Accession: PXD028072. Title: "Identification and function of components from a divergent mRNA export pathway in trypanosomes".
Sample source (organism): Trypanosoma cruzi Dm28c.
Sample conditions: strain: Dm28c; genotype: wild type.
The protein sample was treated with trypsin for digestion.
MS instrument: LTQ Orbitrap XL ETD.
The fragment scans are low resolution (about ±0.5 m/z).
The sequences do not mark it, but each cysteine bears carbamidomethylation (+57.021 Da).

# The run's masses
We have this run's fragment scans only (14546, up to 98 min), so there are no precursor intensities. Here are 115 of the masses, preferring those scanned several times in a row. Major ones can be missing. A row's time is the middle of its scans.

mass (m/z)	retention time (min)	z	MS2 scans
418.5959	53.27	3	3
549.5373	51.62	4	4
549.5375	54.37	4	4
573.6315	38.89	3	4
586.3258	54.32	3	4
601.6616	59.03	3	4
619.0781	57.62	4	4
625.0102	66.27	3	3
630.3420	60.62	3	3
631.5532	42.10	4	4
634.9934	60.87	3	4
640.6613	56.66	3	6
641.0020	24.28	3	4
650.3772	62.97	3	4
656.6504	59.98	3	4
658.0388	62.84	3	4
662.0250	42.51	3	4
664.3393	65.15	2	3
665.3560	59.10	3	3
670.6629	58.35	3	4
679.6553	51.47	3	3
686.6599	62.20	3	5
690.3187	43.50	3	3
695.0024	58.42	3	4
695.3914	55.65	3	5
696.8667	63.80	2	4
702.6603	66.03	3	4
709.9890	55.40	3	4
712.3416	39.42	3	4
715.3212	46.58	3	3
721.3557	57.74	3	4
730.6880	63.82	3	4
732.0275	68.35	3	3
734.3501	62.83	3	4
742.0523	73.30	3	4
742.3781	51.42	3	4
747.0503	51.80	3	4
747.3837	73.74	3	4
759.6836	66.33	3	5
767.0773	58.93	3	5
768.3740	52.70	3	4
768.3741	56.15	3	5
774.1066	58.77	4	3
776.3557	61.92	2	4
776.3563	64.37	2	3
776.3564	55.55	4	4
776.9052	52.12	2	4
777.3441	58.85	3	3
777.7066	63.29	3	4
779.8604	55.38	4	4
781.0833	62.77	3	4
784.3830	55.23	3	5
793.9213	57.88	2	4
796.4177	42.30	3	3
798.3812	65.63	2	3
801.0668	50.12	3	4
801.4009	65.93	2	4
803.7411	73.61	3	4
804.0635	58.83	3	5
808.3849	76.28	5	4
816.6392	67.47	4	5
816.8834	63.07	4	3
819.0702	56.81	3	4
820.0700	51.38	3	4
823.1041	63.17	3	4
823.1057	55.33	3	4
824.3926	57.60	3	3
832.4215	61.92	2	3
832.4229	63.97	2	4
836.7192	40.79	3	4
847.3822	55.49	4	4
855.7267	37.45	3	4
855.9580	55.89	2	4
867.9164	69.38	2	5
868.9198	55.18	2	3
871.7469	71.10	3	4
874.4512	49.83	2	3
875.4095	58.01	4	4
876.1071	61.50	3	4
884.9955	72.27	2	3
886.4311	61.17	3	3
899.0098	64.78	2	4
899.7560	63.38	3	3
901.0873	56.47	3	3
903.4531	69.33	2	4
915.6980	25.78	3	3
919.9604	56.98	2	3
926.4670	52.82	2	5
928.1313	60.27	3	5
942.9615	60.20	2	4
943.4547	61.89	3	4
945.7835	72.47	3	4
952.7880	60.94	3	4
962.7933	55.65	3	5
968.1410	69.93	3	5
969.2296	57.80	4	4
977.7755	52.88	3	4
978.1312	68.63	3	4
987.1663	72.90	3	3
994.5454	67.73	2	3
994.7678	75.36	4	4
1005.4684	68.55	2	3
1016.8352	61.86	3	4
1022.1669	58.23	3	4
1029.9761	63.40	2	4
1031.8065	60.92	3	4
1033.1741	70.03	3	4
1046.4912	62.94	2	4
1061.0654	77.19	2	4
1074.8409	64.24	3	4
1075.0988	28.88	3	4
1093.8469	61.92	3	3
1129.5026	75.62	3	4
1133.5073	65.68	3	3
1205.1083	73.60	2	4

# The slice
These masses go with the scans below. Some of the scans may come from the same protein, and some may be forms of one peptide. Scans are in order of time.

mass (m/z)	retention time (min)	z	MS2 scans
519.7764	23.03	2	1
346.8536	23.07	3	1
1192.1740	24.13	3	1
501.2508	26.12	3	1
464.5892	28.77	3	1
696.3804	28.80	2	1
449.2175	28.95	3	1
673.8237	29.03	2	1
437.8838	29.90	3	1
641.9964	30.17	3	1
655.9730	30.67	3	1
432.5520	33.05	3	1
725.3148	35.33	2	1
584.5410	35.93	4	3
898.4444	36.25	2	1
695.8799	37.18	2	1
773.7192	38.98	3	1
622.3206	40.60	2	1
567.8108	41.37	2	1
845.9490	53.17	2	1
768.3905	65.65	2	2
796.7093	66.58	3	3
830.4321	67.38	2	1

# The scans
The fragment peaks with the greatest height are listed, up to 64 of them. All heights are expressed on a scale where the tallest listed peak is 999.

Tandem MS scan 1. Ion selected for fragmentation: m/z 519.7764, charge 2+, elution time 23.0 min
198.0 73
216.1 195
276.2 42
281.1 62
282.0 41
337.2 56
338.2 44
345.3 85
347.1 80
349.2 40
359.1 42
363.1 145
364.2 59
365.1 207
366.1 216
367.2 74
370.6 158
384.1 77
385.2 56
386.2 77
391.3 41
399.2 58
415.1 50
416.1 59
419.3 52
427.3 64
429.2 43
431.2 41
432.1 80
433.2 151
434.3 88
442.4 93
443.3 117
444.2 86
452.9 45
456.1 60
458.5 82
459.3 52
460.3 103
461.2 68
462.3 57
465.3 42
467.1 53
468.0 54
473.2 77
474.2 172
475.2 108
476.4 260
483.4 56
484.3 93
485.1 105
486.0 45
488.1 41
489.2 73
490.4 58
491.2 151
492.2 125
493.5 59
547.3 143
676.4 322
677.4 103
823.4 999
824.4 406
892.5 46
Peak identities: {"y2": 276.2, "y3": 347.1, "y4": 460.3, "y5": 547.3, "y6": 676.4, "y7": 823.4, "y8^2": 476.4, "b2": 216.1, "b3": 363.1, "b8": 892.5, "y4-17": 443.3, "b2-18": 198.0, "b3-18": 345.3, "b4-18": 474.2, "y6 isotope": 677.4, "y7 isotope": 824.4}
Best match: SKFESLAEK (prob. 99%)
Protein: Putative heat shock 70 kDa protein, mitochondrial (C3747_249g19, A0A2V2VMC7)

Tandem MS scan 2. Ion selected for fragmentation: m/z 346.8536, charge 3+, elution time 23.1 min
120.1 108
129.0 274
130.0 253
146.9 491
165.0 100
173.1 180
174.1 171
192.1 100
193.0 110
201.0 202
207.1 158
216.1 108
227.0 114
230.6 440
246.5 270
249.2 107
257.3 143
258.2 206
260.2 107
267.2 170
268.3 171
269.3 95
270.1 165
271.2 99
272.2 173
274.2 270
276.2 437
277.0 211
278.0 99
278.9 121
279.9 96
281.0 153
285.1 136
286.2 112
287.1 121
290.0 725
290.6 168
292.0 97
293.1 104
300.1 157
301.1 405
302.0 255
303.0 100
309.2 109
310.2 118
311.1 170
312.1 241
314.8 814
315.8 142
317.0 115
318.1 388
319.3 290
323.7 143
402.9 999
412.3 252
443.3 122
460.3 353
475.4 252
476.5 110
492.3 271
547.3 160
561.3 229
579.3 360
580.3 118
The same neutral mass as scan 1, at another charge and at about the same time. Shared peaks include scan 1's b2, y2, y4 and y5.
Peak identities: {"y1": 146.9, "y2": 276.2, "y4": 460.3, "y4^2": 230.6, "y5": 547.3, "y5^2": 274.2, "y7^2": 412.3, "y8^3": 318.1, "b2": 216.1, "b5": 579.3, "b5^2": 290.0, "y2-18": 258.2, "imm(F)": 120.1, "b5 isotope": 580.3}
Best match: SKFESLAEK (prob. 99%)
Protein: Putative heat shock 70 kDa protein, mitochondrial (C3747_249g19, A0A2V2VMC7)

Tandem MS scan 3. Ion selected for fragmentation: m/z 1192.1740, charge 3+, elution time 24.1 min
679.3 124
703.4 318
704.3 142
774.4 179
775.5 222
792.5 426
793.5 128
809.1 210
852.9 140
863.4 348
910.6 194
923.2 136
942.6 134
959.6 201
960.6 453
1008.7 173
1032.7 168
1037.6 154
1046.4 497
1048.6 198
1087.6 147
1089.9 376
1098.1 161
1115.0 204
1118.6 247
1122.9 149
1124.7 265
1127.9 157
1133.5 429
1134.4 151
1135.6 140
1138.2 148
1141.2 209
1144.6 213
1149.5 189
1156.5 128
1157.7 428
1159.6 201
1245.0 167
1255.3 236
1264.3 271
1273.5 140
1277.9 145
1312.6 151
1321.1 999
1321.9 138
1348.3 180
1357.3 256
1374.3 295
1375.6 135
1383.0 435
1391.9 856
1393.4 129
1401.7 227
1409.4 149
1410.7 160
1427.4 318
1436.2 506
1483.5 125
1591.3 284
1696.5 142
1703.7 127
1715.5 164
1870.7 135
Peak identities: {"y6": 703.4, "y8": 959.6, "y9": 1087.6, "y12": 1401.7, "y14^2": 809.1, "y15": 1703.7, "y17^2": 960.6, "y19^2": 1046.4, "y20^2": 1089.9, "y21^2": 1133.5, "y24^2": 1264.3, "y25^2": 1321.1, "y27^2": 1391.9, "y31^2": 1591.3, "b7": 792.5, "b8": 863.4, "b10": 1048.6, "b15": 1483.5, "b25^2": 1245.0, "y8-17": 942.6, "y19-18^2": 1037.6, "b7-18": 774.4, "b7-17": 775.5, "b11-17": 1118.6, "y28^2 or b28-18^2": 1427.4, "b7 isotope": 793.5}
Best match: TEYQQAAAANSSSSSGN[Deamidated]TDSSQGEQQQQGDQQKQ (prob. 75%) / TEYQQAAAANSSSSSGNTDSSQ[Deamidated]GEQQQQGDQQKQ (prob. 20%)
Too few site-determining ions to place the modification firmly.
Protein: Putative heat shock 70 kDa protein, mitochondrial (C3747_249g19, A0A2V2VMC7)

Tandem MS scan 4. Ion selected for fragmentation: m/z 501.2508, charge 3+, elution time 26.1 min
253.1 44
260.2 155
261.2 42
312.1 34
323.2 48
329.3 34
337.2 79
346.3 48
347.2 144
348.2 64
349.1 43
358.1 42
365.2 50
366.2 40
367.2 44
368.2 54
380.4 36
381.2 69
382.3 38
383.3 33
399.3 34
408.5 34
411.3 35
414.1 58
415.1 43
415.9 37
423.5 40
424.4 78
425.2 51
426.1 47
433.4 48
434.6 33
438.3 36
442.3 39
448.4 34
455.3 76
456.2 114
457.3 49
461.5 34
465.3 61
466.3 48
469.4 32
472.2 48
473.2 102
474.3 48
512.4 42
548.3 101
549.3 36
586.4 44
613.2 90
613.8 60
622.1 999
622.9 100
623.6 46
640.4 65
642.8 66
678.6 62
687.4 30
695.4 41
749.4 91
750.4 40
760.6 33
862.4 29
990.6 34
Peak identities: {"y2": 260.2, "y4": 512.4, "y5": 640.4, "b3": 433.4, "b4": 548.3, "b6": 749.4, "b7": 862.4, "b8": 990.6, "b10^2": 622.1, "b10-18^2 or b10-17^2": 613.2, "b4 isotope": 549.3, "b6 isotope": 750.4}
Best match: RFEDSNIQHDIK (prob. 99%)
Protein: Putative heat shock 70 kDa protein, mitochondrial (C3747_249g19, A0A2V2VMC7)

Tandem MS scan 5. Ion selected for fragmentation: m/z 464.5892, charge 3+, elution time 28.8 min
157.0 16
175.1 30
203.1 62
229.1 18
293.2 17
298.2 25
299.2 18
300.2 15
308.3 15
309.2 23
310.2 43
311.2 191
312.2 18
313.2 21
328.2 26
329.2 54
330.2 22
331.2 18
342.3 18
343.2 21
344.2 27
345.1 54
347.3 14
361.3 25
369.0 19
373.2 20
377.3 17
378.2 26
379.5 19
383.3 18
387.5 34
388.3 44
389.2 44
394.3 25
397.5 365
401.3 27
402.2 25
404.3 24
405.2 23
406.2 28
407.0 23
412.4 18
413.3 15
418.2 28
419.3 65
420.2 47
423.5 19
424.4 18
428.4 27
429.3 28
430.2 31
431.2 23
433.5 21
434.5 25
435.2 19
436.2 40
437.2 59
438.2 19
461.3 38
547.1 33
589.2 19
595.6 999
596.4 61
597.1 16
Peak identities: {"y4": 461.3, "y11^2": 595.6, "y11^3": 397.5, "b2": 203.1}
Best match: TTPSVVAFKGQEK (prob. 95%)
Protein: Putative heat shock 70 kDa protein, mitochondrial (C3747_249g19, A0A2V2VMC7)

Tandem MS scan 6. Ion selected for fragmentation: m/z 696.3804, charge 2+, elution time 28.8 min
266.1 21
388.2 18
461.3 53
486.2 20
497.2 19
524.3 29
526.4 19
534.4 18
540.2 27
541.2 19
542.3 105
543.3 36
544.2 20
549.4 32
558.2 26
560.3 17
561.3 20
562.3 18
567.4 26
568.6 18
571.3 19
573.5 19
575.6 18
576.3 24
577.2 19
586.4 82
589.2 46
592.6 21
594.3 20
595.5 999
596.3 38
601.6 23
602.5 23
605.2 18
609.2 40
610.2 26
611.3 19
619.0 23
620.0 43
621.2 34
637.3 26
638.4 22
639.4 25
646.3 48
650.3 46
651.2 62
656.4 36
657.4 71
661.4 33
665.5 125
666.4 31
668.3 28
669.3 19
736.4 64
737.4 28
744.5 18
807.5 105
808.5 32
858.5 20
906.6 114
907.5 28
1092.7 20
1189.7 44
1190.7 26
Peak identities: {"y4": 461.3, "y6": 736.4, "y7": 807.5, "y8": 906.6, "y10": 1092.7, "y11": 1189.7, "y11^2": 595.5, "b7": 656.4, "y11-18^2": 586.4, "b6-18": 567.4, "y6 isotope": 737.4, "y7 isotope": 808.5, "y8 isotope": 907.5, "y11 isotope": 1190.7}
Best match: TTPSVVAFKGQEK (prob. 99%)
Protein: Putative heat shock 70 kDa protein, mitochondrial (C3747_249g19, A0A2V2VMC7)

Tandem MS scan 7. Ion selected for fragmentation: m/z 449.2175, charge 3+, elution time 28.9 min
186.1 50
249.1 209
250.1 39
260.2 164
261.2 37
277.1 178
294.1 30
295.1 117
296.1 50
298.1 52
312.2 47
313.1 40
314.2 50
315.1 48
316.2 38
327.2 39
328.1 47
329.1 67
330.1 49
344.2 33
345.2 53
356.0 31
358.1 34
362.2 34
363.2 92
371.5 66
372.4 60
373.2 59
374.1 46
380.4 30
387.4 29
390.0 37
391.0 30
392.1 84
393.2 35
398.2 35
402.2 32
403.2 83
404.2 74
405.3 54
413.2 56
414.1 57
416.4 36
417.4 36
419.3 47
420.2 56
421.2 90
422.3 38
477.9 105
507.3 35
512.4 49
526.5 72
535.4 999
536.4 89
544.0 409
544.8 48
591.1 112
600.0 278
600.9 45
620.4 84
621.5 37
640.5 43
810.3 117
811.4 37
Relative to scan 4, the neutral mass is about 156.10 Da lighter. The peaks in common include that scan's y2, y4 and y5. Moved by the same mass, divided by the ion's charge: scan 4's b3 to 277.1 (b2 here), b4 to 392.1 (b3 here), b10^2 to 544.0 (b9^2 here).
Peak identities: {"y2": 260.2, "y4": 512.4, "y5": 640.5, "y8^2": 477.9, "y9^2": 535.4, "y10^2": 600.0, "b2": 277.1, "b3": 392.1, "b9^2": 544.0, "a2": 249.1}
Best match: FEDSNIQHDIK (prob. 99%)
Protein: Putative heat shock 70 kDa protein, mitochondrial (C3747_249g19, A0A2V2VMC7)

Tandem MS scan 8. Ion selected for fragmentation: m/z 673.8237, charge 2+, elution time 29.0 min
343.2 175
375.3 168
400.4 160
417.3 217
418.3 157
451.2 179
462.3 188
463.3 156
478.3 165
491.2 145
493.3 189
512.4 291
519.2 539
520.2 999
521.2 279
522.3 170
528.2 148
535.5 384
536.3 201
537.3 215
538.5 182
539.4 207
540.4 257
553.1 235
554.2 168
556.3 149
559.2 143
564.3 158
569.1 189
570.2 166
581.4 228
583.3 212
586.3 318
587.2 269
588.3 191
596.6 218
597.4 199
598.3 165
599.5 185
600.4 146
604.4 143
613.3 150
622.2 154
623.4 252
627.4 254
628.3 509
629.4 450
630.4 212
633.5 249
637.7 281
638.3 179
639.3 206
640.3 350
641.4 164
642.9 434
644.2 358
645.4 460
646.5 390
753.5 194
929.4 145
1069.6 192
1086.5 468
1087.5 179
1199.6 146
Peak identities: {"y3": 375.3, "y4": 512.4, "y5": 640.3, "y6": 753.5, "y9": 1069.6, "y9^2": 535.5, "b9": 1086.5, "b10": 1199.6, "a4": 451.2, "y5 isotope": 641.4, "b9 isotope": 1087.5}
Best match: FEDSNIQHDIK as its M+1 isotope (prob. 90%)
Protein: Putative heat shock 70 kDa protein, mitochondrial (C3747_249g19, A0A2V2VMC7)

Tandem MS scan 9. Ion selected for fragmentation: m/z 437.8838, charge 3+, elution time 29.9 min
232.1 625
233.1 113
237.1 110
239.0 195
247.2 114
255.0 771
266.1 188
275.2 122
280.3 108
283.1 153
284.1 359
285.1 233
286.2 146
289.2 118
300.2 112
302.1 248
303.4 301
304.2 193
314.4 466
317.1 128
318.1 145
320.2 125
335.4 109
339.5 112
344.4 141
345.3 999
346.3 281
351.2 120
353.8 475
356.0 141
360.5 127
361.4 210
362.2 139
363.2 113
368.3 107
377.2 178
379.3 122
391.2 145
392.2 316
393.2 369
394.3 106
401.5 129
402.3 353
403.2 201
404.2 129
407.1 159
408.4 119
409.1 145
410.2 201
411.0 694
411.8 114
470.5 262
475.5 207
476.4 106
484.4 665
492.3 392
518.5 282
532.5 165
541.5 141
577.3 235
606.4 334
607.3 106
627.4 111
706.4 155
Peak identities: {"y2": 232.1, "y3": 345.3, "y4": 492.3, "y5": 606.4, "y6^2": 368.3, "b5": 577.3, "b5^2": 289.2, "b6": 706.4, "b6^2": 353.8, "b7^2": 411.0, "b8^2": 484.4, "a3": 377.2, "y5 isotope": 607.3}
Best match: M[Oxidation]KETAENFLGR (prob. 99%)
Protein: Putative heat shock 70 kDa protein, mitochondrial (C3747_249g19, A0A2V2VMC7)

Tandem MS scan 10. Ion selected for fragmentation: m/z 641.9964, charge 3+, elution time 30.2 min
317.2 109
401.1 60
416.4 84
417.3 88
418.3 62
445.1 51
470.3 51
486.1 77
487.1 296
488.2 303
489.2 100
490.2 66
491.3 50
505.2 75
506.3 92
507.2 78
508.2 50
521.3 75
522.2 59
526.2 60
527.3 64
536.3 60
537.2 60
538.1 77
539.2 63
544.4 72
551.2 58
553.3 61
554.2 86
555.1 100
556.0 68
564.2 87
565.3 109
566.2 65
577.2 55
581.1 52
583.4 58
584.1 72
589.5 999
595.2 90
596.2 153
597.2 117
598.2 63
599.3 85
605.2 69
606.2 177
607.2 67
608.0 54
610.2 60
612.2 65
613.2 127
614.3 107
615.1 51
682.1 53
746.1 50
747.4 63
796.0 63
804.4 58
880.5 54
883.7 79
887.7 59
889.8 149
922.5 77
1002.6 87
Peak identities: {"y3": 317.2, "y4": 416.4, "y5": 544.4, "y8": 887.7, "y9": 1002.6, "b4": 445.1, "b9": 922.5, "b15^2": 804.4, "a4 or b8-18^2": 417.3, "b17^2 or y17-18^2": 889.8}
Best match: KSQTFSTAADNQTQVGIK (prob. 80%)
Protein: Putative heat shock 70 kDa protein, mitochondrial (C3747_249g19, A0A2V2VMC7), if the peptide is right

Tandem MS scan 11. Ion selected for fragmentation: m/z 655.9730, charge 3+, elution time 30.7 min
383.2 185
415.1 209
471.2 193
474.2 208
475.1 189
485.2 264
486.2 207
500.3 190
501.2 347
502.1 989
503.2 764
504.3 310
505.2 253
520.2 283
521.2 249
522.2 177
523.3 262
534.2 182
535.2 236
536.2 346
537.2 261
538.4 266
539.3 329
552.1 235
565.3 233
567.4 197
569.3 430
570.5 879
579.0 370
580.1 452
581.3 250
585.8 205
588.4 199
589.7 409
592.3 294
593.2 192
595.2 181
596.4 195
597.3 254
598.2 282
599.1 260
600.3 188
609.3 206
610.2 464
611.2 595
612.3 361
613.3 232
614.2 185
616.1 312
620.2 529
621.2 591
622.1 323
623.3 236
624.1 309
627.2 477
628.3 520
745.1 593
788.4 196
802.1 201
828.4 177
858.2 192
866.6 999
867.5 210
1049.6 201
Peak identities: {"y6": 592.3, "y10^2": 539.3, "y11^2": 589.7, "y14^2": 745.1, "y15^2": 802.1, "y15^3": 535.2, "y16^2": 866.6, "y17^3": 627.2, "b7": 788.4}
Best match: SM[Oxidation]ENPNVTKDELSAATDK (prob. 90%)
Protein: Putative heat shock 70 kDa protein, mitochondrial (C3747_249g19, A0A2V2VMC7)

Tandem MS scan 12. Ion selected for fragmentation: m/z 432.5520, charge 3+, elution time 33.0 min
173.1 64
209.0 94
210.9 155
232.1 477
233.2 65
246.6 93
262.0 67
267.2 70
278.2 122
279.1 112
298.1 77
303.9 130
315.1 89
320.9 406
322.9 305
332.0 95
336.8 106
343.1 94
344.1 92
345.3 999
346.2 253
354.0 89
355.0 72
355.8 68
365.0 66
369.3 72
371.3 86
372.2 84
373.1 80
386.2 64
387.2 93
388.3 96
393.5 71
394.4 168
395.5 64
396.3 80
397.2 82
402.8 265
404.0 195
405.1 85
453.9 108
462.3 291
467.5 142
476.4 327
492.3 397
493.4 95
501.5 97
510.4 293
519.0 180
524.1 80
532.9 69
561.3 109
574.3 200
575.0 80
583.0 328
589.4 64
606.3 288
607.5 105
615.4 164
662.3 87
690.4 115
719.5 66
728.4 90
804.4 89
Compared with scan 9, this peptide measures about 16.00 Da lighter. Shared peaks include scan 9's y2, y3, y4 and y5. Shifted by that mass, divided by the ion's charge: scan 9's b6 to 690.4, b7^2 to 402.8, b8^2 to 476.4.
Peak identities: {"y2": 232.1, "y3": 345.3, "y3^2": 173.1, "y4": 492.3, "y5": 606.3, "y5^2": 303.9, "y9^2": 519.0, "y10^2": 583.0, "b6": 690.4, "b7": 804.4, "b7^2": 402.8, "b8^2": 476.4, "b9^2": 532.9, "y5-17": 589.4, "b3-18": 371.3, "b5 or b10^2": 561.3, "y4 isotope": 493.4, "y5 isotope": 607.5}
Best match: MKETAENFLGR (prob. 99%)
Protein: Putative heat shock 70 kDa protein, mitochondrial (C3747_249g19, A0A2V2VMC7)

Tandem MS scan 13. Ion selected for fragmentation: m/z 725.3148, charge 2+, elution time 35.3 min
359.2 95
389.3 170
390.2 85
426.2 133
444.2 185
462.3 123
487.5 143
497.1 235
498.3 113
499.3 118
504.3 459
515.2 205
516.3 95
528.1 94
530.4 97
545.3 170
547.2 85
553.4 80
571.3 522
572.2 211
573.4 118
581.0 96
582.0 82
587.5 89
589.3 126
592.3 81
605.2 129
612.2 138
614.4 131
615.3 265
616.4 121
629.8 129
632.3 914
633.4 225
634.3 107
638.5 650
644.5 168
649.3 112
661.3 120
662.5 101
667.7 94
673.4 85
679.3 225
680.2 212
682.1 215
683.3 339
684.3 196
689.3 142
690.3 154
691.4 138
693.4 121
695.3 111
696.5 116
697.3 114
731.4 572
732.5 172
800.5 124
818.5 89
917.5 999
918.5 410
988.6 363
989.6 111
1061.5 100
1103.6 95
Peak identities: {"y4": 389.3, "y5": 504.3, "y6": 632.3, "y7": 731.4, "y8": 917.5, "y9": 988.6, "y10": 1103.6, "y11^2": 581.0, "y12^2": 638.5, "y13^2": 682.1, "b5": 462.3, "b10": 1061.5, "y6-18": 614.4, "y6-17": 615.3, "b5-18": 444.2, "b6-18": 515.2, "b6-18 isotope": 516.3, "y6-17 isotope": 616.4, "y6 isotope": 633.4, "y7 isotope": 732.5, "y8 isotope": 918.5, "y9 isotope": 989.6}
Best match: SSN[Deamidated]GDAWVQDANGK (prob. 95%)
Protein: Putative heat shock 70 kDa protein, mitochondrial (C3747_249g19, A0A2V2VMC7)

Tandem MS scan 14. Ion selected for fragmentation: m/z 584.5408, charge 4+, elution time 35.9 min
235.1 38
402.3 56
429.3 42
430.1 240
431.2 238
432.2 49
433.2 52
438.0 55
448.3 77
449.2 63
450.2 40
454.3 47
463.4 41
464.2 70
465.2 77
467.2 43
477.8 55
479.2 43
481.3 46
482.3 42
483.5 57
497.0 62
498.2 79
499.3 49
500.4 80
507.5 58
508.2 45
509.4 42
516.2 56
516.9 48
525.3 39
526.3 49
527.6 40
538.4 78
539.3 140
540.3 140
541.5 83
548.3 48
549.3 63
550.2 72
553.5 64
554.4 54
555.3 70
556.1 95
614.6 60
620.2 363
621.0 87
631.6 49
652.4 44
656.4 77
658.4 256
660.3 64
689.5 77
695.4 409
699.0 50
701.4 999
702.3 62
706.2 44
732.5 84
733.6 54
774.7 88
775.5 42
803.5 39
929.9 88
Relative to scan 11, this peptide measures about 369.24 Da heavier. Shifted by that mass, divided by the ion's charge: that scan's y11^2 to 774.7 (y14^2 here), y14^2 to 929.9 (y17^2 here), y15^3 to 658.4 (y18^3 here).
Peak identities: {"y6": 732.5, "y7": 803.5, "y14^2": 774.7, "y17^2": 929.9, "y17^3": 620.2, "y18^3": 658.4, "y19^3": 701.4, "b2": 235.1, "y19-18^3 or y19-17^3": 695.4}
Best match: SM[Oxidation]ENPNVTKDELSAATDKLQK (prob. 99%)
Protein: Putative heat shock 70 kDa protein, mitochondrial (C3747_249g19, A0A2V2VMC7)

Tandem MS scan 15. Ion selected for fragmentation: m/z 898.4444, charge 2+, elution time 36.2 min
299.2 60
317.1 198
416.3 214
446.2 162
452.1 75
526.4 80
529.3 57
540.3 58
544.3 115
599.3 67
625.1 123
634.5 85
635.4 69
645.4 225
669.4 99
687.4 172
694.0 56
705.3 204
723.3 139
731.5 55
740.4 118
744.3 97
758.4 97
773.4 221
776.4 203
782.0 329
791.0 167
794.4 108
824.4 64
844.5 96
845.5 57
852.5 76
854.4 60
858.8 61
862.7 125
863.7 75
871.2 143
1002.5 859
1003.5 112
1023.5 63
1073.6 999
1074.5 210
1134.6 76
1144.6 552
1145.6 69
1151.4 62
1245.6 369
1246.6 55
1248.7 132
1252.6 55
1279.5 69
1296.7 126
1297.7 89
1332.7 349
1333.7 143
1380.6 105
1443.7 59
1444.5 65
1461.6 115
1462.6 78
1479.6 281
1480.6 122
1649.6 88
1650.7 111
Peak identities: {"y4": 416.3, "y5": 544.3, "y6": 645.4, "y7": 773.4, "y9": 1002.5, "y10": 1073.6, "y11": 1144.6, "y12": 1245.6, "y13": 1332.7, "y14^2": 740.4, "y15^2": 791.0, "b7": 723.3, "b8": 794.4, "b10": 1023.5, "b11": 1151.4, "b12": 1252.6, "b13": 1380.6, "y5-18": 526.4, "y14-18^2": 731.5, "y15-18^2": 782.0, "b4-18": 446.2, "b7-18": 705.3, "b8-18": 776.4, "b11-17": 1134.6, "b14-18": 1461.6, "b3 or y3": 317.1, "b14 or y14": 1479.6, "y9 isotope": 1003.5, "y10 isotope": 1074.5, "y11 isotope": 1145.6, "y12 isotope": 1246.6, "y13 isotope": 1333.7}
Best match: SQTFSTAADNQTQVGIK (prob. 99%)
Protein: Putative heat shock 70 kDa protein, mitochondrial (C3747_249g19, A0A2V2VMC7)

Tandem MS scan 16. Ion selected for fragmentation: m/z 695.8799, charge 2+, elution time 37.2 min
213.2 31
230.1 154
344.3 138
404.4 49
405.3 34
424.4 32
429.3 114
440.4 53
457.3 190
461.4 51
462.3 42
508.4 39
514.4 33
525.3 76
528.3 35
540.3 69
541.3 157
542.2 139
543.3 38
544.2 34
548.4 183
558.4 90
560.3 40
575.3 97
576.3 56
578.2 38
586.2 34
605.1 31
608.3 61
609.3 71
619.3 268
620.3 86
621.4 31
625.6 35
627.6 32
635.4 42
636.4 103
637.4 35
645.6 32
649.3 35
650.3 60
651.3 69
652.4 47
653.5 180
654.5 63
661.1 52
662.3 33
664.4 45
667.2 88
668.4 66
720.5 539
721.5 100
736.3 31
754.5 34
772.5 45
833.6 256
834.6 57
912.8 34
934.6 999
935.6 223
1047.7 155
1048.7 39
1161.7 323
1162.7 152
Peak identities: {"y4": 404.4, "y5": 461.4, "y6": 548.4, "y7": 619.3, "y8": 720.5, "y9": 833.6, "y10": 934.6, "y11": 1047.7, "y12": 1161.7, "y13^2": 645.6, "b2": 230.1, "b3": 344.3, "b4": 457.3, "b5": 558.4, "b7": 772.5, "y13-18^2": 636.4, "b2-17": 213.2, "b4-17": 440.4, "b5-18": 540.3, "b5-17": 541.3, "b6-18": 653.5, "b7-18": 754.5, "a4": 429.3, "y7 isotope": 620.3, "y8 isotope": 721.5, "y9 isotope": 834.6, "y10 isotope": 935.6, "y11 isotope": 1048.7, "y12 isotope": 1162.7}
Best match: TQNITITASGGLSK (prob. 99%)
Protein: Putative heat shock 70 kDa protein, mitochondrial (C3747_249g19, A0A2V2VMC7)

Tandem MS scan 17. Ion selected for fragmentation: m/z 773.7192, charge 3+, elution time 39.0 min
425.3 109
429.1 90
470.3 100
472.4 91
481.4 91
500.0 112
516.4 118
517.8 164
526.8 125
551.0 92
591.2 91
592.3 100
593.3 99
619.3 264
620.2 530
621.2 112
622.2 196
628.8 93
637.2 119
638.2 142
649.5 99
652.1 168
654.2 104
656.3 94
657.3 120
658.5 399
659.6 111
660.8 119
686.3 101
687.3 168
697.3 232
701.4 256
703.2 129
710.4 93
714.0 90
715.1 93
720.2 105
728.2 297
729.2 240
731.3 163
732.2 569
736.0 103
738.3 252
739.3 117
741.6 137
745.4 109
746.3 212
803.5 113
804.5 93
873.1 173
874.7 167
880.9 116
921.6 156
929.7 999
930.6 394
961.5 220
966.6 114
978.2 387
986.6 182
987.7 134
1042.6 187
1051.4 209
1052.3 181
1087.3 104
Against scan 14, the neutral mass is about 16.00 Da lighter. Shared peaks include that scan's y6, y7, y17^2 and y17^3.
Peak identities: {"y4": 516.4, "y6": 732.2, "y7": 803.5, "y9": 961.5, "y16^2": 880.9, "y17^2": 929.7, "y17^3": 620.2, "y18^2": 986.6, "b18^2": 966.6}
Best match: SMENPNVTKDELSAATDKLQK (prob. 99%)
Protein: Putative heat shock 70 kDa protein, mitochondrial (C3747_249g19, A0A2V2VMC7)

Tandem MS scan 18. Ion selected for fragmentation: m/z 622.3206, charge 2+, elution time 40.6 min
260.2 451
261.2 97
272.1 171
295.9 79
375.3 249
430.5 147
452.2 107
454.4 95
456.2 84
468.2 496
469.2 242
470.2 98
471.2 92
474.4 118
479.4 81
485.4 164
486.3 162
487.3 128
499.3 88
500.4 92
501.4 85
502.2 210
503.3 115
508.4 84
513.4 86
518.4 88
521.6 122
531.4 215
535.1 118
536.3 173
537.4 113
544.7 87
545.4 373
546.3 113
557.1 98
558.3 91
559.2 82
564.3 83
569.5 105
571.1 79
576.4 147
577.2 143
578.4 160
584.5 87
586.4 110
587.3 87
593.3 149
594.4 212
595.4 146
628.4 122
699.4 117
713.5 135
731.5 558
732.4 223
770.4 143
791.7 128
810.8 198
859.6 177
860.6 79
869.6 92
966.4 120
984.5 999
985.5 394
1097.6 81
Peak identities: {"y2": 260.2, "y3": 375.3, "y4": 474.4, "y5": 545.4, "y7": 731.5, "y8": 859.6, "y8^2": 430.5, "b2": 272.1, "b4": 513.4, "b5": 628.4, "b6": 699.4, "b7": 770.4, "b9": 984.5, "b10": 1097.6, "b9-18": 966.4, "a4": 485.4, "y5 isotope": 546.3, "y7 isotope": 732.4, "y8 isotope": 860.6, "b9 isotope": 985.5}
Best match: [Gln->pyro-Glu]-QCIKDAAVDLK (prob. 99%)
Protein: Putative heat shock 70 kDa protein, mitochondrial (C3747_249g19, A0A2V2VMC7)

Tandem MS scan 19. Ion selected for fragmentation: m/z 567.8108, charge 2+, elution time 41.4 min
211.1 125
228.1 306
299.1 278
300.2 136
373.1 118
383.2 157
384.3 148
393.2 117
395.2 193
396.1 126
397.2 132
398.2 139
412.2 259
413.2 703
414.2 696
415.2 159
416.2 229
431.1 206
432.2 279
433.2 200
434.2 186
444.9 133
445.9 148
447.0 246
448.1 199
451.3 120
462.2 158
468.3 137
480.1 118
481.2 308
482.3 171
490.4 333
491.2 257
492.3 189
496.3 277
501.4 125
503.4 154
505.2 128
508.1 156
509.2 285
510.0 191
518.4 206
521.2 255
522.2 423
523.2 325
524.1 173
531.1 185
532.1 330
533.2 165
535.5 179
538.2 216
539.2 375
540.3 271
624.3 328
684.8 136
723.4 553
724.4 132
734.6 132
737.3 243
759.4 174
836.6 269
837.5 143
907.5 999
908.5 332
Peak identities: {"y4": 496.3, "y5": 624.3, "y6": 723.4, "y7": 836.6, "y8": 907.5, "y9^2": 518.4, "b2": 228.1, "b3": 299.1, "b4": 412.2, "b2-17": 211.1, "b4-17": 395.2, "y6 isotope": 724.4, "y7 isotope": 837.5, "y8 isotope": 908.5}
Best match: VQALVQFDSK (prob. 99%)
Protein: RNA-binding protein (TCDM_05647, V5BDL5)

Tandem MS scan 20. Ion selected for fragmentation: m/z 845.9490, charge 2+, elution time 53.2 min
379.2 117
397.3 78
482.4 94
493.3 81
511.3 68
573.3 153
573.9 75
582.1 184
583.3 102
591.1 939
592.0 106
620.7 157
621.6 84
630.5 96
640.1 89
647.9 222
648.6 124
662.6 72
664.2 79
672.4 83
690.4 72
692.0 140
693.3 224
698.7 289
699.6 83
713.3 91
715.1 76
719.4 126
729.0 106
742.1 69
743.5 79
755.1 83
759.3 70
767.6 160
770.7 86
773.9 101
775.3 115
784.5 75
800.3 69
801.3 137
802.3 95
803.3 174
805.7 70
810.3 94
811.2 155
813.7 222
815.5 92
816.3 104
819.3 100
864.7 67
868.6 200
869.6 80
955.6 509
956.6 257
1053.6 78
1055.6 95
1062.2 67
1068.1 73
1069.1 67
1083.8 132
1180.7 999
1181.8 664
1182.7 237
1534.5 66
Peak identities: {"y5": 620.7, "y6": 767.6, "y7": 868.6, "y8": 955.6, "y9": 1083.8, "y10": 1180.7, "y10^2": 591.1, "y11^2": 647.9, "y12^2": 698.7, "y13^2": 755.1, "b4": 397.3, "b5": 511.3, "b4-18": 379.2, "b5-18": 493.3, "b7-17": 719.4, "b10-18": 1053.6, "y5 isotope": 621.6, "y7 isotope": 869.6, "y8 isotope": 956.6, "y10 isotope": 1181.8}
Best match: [Gln->pyro-Glu]-QAITNPQSTFFAVKR (prob. 99%)
Protein: Putative heat shock 70 kDa protein, mitochondrial (C3747_249g19, A0A2V2VMC7)

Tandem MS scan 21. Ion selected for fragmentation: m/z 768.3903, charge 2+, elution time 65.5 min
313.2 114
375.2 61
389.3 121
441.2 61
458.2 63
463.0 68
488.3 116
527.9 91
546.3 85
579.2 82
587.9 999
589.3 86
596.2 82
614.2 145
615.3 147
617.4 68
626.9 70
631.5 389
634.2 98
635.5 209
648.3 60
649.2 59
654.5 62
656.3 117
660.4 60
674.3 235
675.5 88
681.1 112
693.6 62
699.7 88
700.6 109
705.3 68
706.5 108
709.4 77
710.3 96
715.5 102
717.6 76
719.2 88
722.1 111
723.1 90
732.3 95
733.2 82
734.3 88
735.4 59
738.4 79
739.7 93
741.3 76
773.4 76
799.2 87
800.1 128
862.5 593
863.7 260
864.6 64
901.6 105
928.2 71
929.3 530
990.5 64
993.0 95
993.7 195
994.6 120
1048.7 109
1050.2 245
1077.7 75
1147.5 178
Peak identities: {"y3": 389.3, "y4": 488.3, "y5": 635.5, "y6": 706.5, "y8": 862.5, "y9": 990.5, "y10": 1077.7, "y11^2": 587.9, "y12^2": 631.5, "b5": 546.3, "b6": 674.3, "b7": 773.4, "b9": 901.6, "b10": 1048.7, "b11": 1147.5, "y5-18": 617.4, "b4-18": 441.2, "b6-18": 656.3, "b6 isotope": 675.5, "y8 isotope": 863.7}
Best match: [Gln->pyro-Glu]-QYSPSQVGAFVLEK (prob. 99%)
Protein: Putative heat shock 70 kDa protein, mitochondrial (C3747_249g19, A0A2V2VMC7)

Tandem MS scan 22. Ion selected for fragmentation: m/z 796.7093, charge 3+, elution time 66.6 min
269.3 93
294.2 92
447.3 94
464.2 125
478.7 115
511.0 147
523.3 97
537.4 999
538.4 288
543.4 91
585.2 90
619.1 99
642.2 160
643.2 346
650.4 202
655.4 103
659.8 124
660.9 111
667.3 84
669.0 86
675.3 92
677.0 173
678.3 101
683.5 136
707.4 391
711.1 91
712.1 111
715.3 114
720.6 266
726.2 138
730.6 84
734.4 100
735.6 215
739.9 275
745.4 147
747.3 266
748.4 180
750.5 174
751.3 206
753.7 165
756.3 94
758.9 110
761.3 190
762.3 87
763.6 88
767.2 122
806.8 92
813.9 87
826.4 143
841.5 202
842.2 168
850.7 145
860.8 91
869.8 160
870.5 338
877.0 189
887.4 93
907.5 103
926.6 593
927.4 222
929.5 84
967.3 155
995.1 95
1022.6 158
Peak identities: {"y5": 537.4, "y6": 650.4, "y7": 707.4, "y12^2": 655.4, "b13^2": 735.6, "b15^2": 841.5, "b17^2": 926.6, "y5 isotope": 538.4}
Best match: EMAADNQMMGQFDLVGIPPAPR (prob. 90%)
Protein: Putative heat shock 70 kDa protein, mitochondrial (C3747_249g19, A0A2V2VMC7)

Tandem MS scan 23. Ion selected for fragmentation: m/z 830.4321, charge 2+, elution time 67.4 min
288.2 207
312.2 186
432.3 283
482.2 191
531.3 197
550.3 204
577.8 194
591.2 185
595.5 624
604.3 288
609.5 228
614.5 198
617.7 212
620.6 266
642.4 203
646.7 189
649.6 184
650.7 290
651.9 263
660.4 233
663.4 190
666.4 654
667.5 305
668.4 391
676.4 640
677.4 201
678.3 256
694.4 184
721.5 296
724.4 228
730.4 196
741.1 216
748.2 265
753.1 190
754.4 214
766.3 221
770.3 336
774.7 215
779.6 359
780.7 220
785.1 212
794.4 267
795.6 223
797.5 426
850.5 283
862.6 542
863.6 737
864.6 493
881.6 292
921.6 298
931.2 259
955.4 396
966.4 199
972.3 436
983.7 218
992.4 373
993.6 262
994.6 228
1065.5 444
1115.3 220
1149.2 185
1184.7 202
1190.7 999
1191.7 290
Peak identities: {"y4": 432.3, "y5": 595.5, "y6": 666.4, "y7": 779.6, "y8": 850.5, "y9": 921.6, "y12": 1190.7, "b6": 668.4, "b9": 881.6, "b11": 1065.5, "b5-17": 550.3, "y6 isotope": 667.5, "y7 isotope": 780.7, "y12 isotope": 1191.7}
Best match: [Formyl]-VVNEPTAAALAYGLDK (prob. 55%)
Protein: Putative heat shock 70 kDa protein, mitochondrial (C3747_249g19, A0A2V2VMC7), if the peptide is right

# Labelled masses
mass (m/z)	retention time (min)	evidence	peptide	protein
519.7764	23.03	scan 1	SKFESLAEK	Putative heat shock 70 kDa protein, mitochondrial (A0A2V2VMC7)
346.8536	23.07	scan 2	SKFESLAEK	Putative heat shock 70 kDa protein, mitochondrial (A0A2V2VMC7)
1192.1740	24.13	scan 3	TEYQQAAAANSSSSSGN[Deamidated]TDSSQGEQQQQGDQQKQ (site uncertain)	Putative heat shock 70 kDa protein, mitochondrial (A0A2V2VMC7)
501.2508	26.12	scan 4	RFEDSNIQHDIK	Putative heat shock 70 kDa protein, mitochondrial (A0A2V2VMC7)
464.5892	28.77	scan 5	TTPSVVAFKGQEK	Putative heat shock 70 kDa protein, mitochondrial (A0A2V2VMC7)
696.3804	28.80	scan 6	TTPSVVAFKGQEK	Putative heat shock 70 kDa protein, mitochondrial (A0A2V2VMC7)
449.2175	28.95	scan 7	FEDSNIQHDIK	Putative heat shock 70 kDa protein, mitochondrial (A0A2V2VMC7)
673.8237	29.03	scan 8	FEDSNIQHDIK as its M+1 isotope	Putative heat shock 70 kDa protein, mitochondrial (A0A2V2VMC7)
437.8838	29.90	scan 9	M[Oxidation]KETAENFLGR	Putative heat shock 70 kDa protein, mitochondrial (A0A2V2VMC7)
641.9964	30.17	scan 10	KSQTFSTAADNQTQVGIK (uncertain)	Putative heat shock 70 kDa protein, mitochondrial (A0A2V2VMC7), if the peptide is right
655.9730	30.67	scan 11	SM[Oxidation]ENPNVTKDELSAATDK	Putative heat shock 70 kDa protein, mitochondrial (A0A2V2VMC7)
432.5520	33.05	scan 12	MKETAENFLGR	Putative heat shock 70 kDa protein, mitochondrial (A0A2V2VMC7)
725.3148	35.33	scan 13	SSN[Deamidated]GDAWVQDANGK	Putative heat shock 70 kDa protein, mitochondrial (A0A2V2VMC7)
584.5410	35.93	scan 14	SM[Oxidation]ENPNVTKDELSAATDKLQK	Putative heat shock 70 kDa protein, mitochondrial (A0A2V2VMC7)
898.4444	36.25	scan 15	SQTFSTAADNQTQVGIK	Putative heat shock 70 kDa protein, mitochondrial (A0A2V2VMC7)
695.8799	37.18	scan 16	TQNITITASGGLSK	Putative heat shock 70 kDa protein, mitochondrial (A0A2V2VMC7)
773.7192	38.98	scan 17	SMENPNVTKDELSAATDKLQK	Putative heat shock 70 kDa protein, mitochondrial (A0A2V2VMC7)
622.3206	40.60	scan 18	[Gln->pyro-Glu]-QCIKDAAVDLK	Putative heat shock 70 kDa protein, mitochondrial (A0A2V2VMC7)
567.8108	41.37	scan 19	VQALVQFDSK	RNA-binding protein (V5BDL5)
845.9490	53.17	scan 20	[Gln->pyro-Glu]-QAITNPQSTFFAVKR	Putative heat shock 70 kDa protein, mitochondrial (A0A2V2VMC7)
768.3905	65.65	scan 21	[Gln->pyro-Glu]-QYSPSQVGAFVLEK	Putative heat shock 70 kDa protein, mitochondrial (A0A2V2VMC7)
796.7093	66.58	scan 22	EMAADNQMMGQFDLVGIPPAPR	Putative heat shock 70 kDa protein, mitochondrial (A0A2V2VMC7)
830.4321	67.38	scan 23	[Formyl]-VVNEPTAAALAYGLDK (uncertain)	Putative heat shock 70 kDa protein, mitochondrial (A0A2V2VMC7), if the peptide is right

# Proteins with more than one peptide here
- Scans 1, 2, 3, 4, 5, 6, 7, 8, 9, 11, 12, 13, 14, 15, 16, 17, 18, 20, 21 and 22: 15 peptides of Putative heat shock 70 kDa protein, mitochondrial (C3747_249g19, A0A2V2VMC7). These scans cover residues 60-72, 81-95, 100-111, 120-158, 323-331, 342-352, 443-459, 466-487, 516-529, 594-614 and 622-655 of its 655 residues. Scans 10 and 23 may belong here too.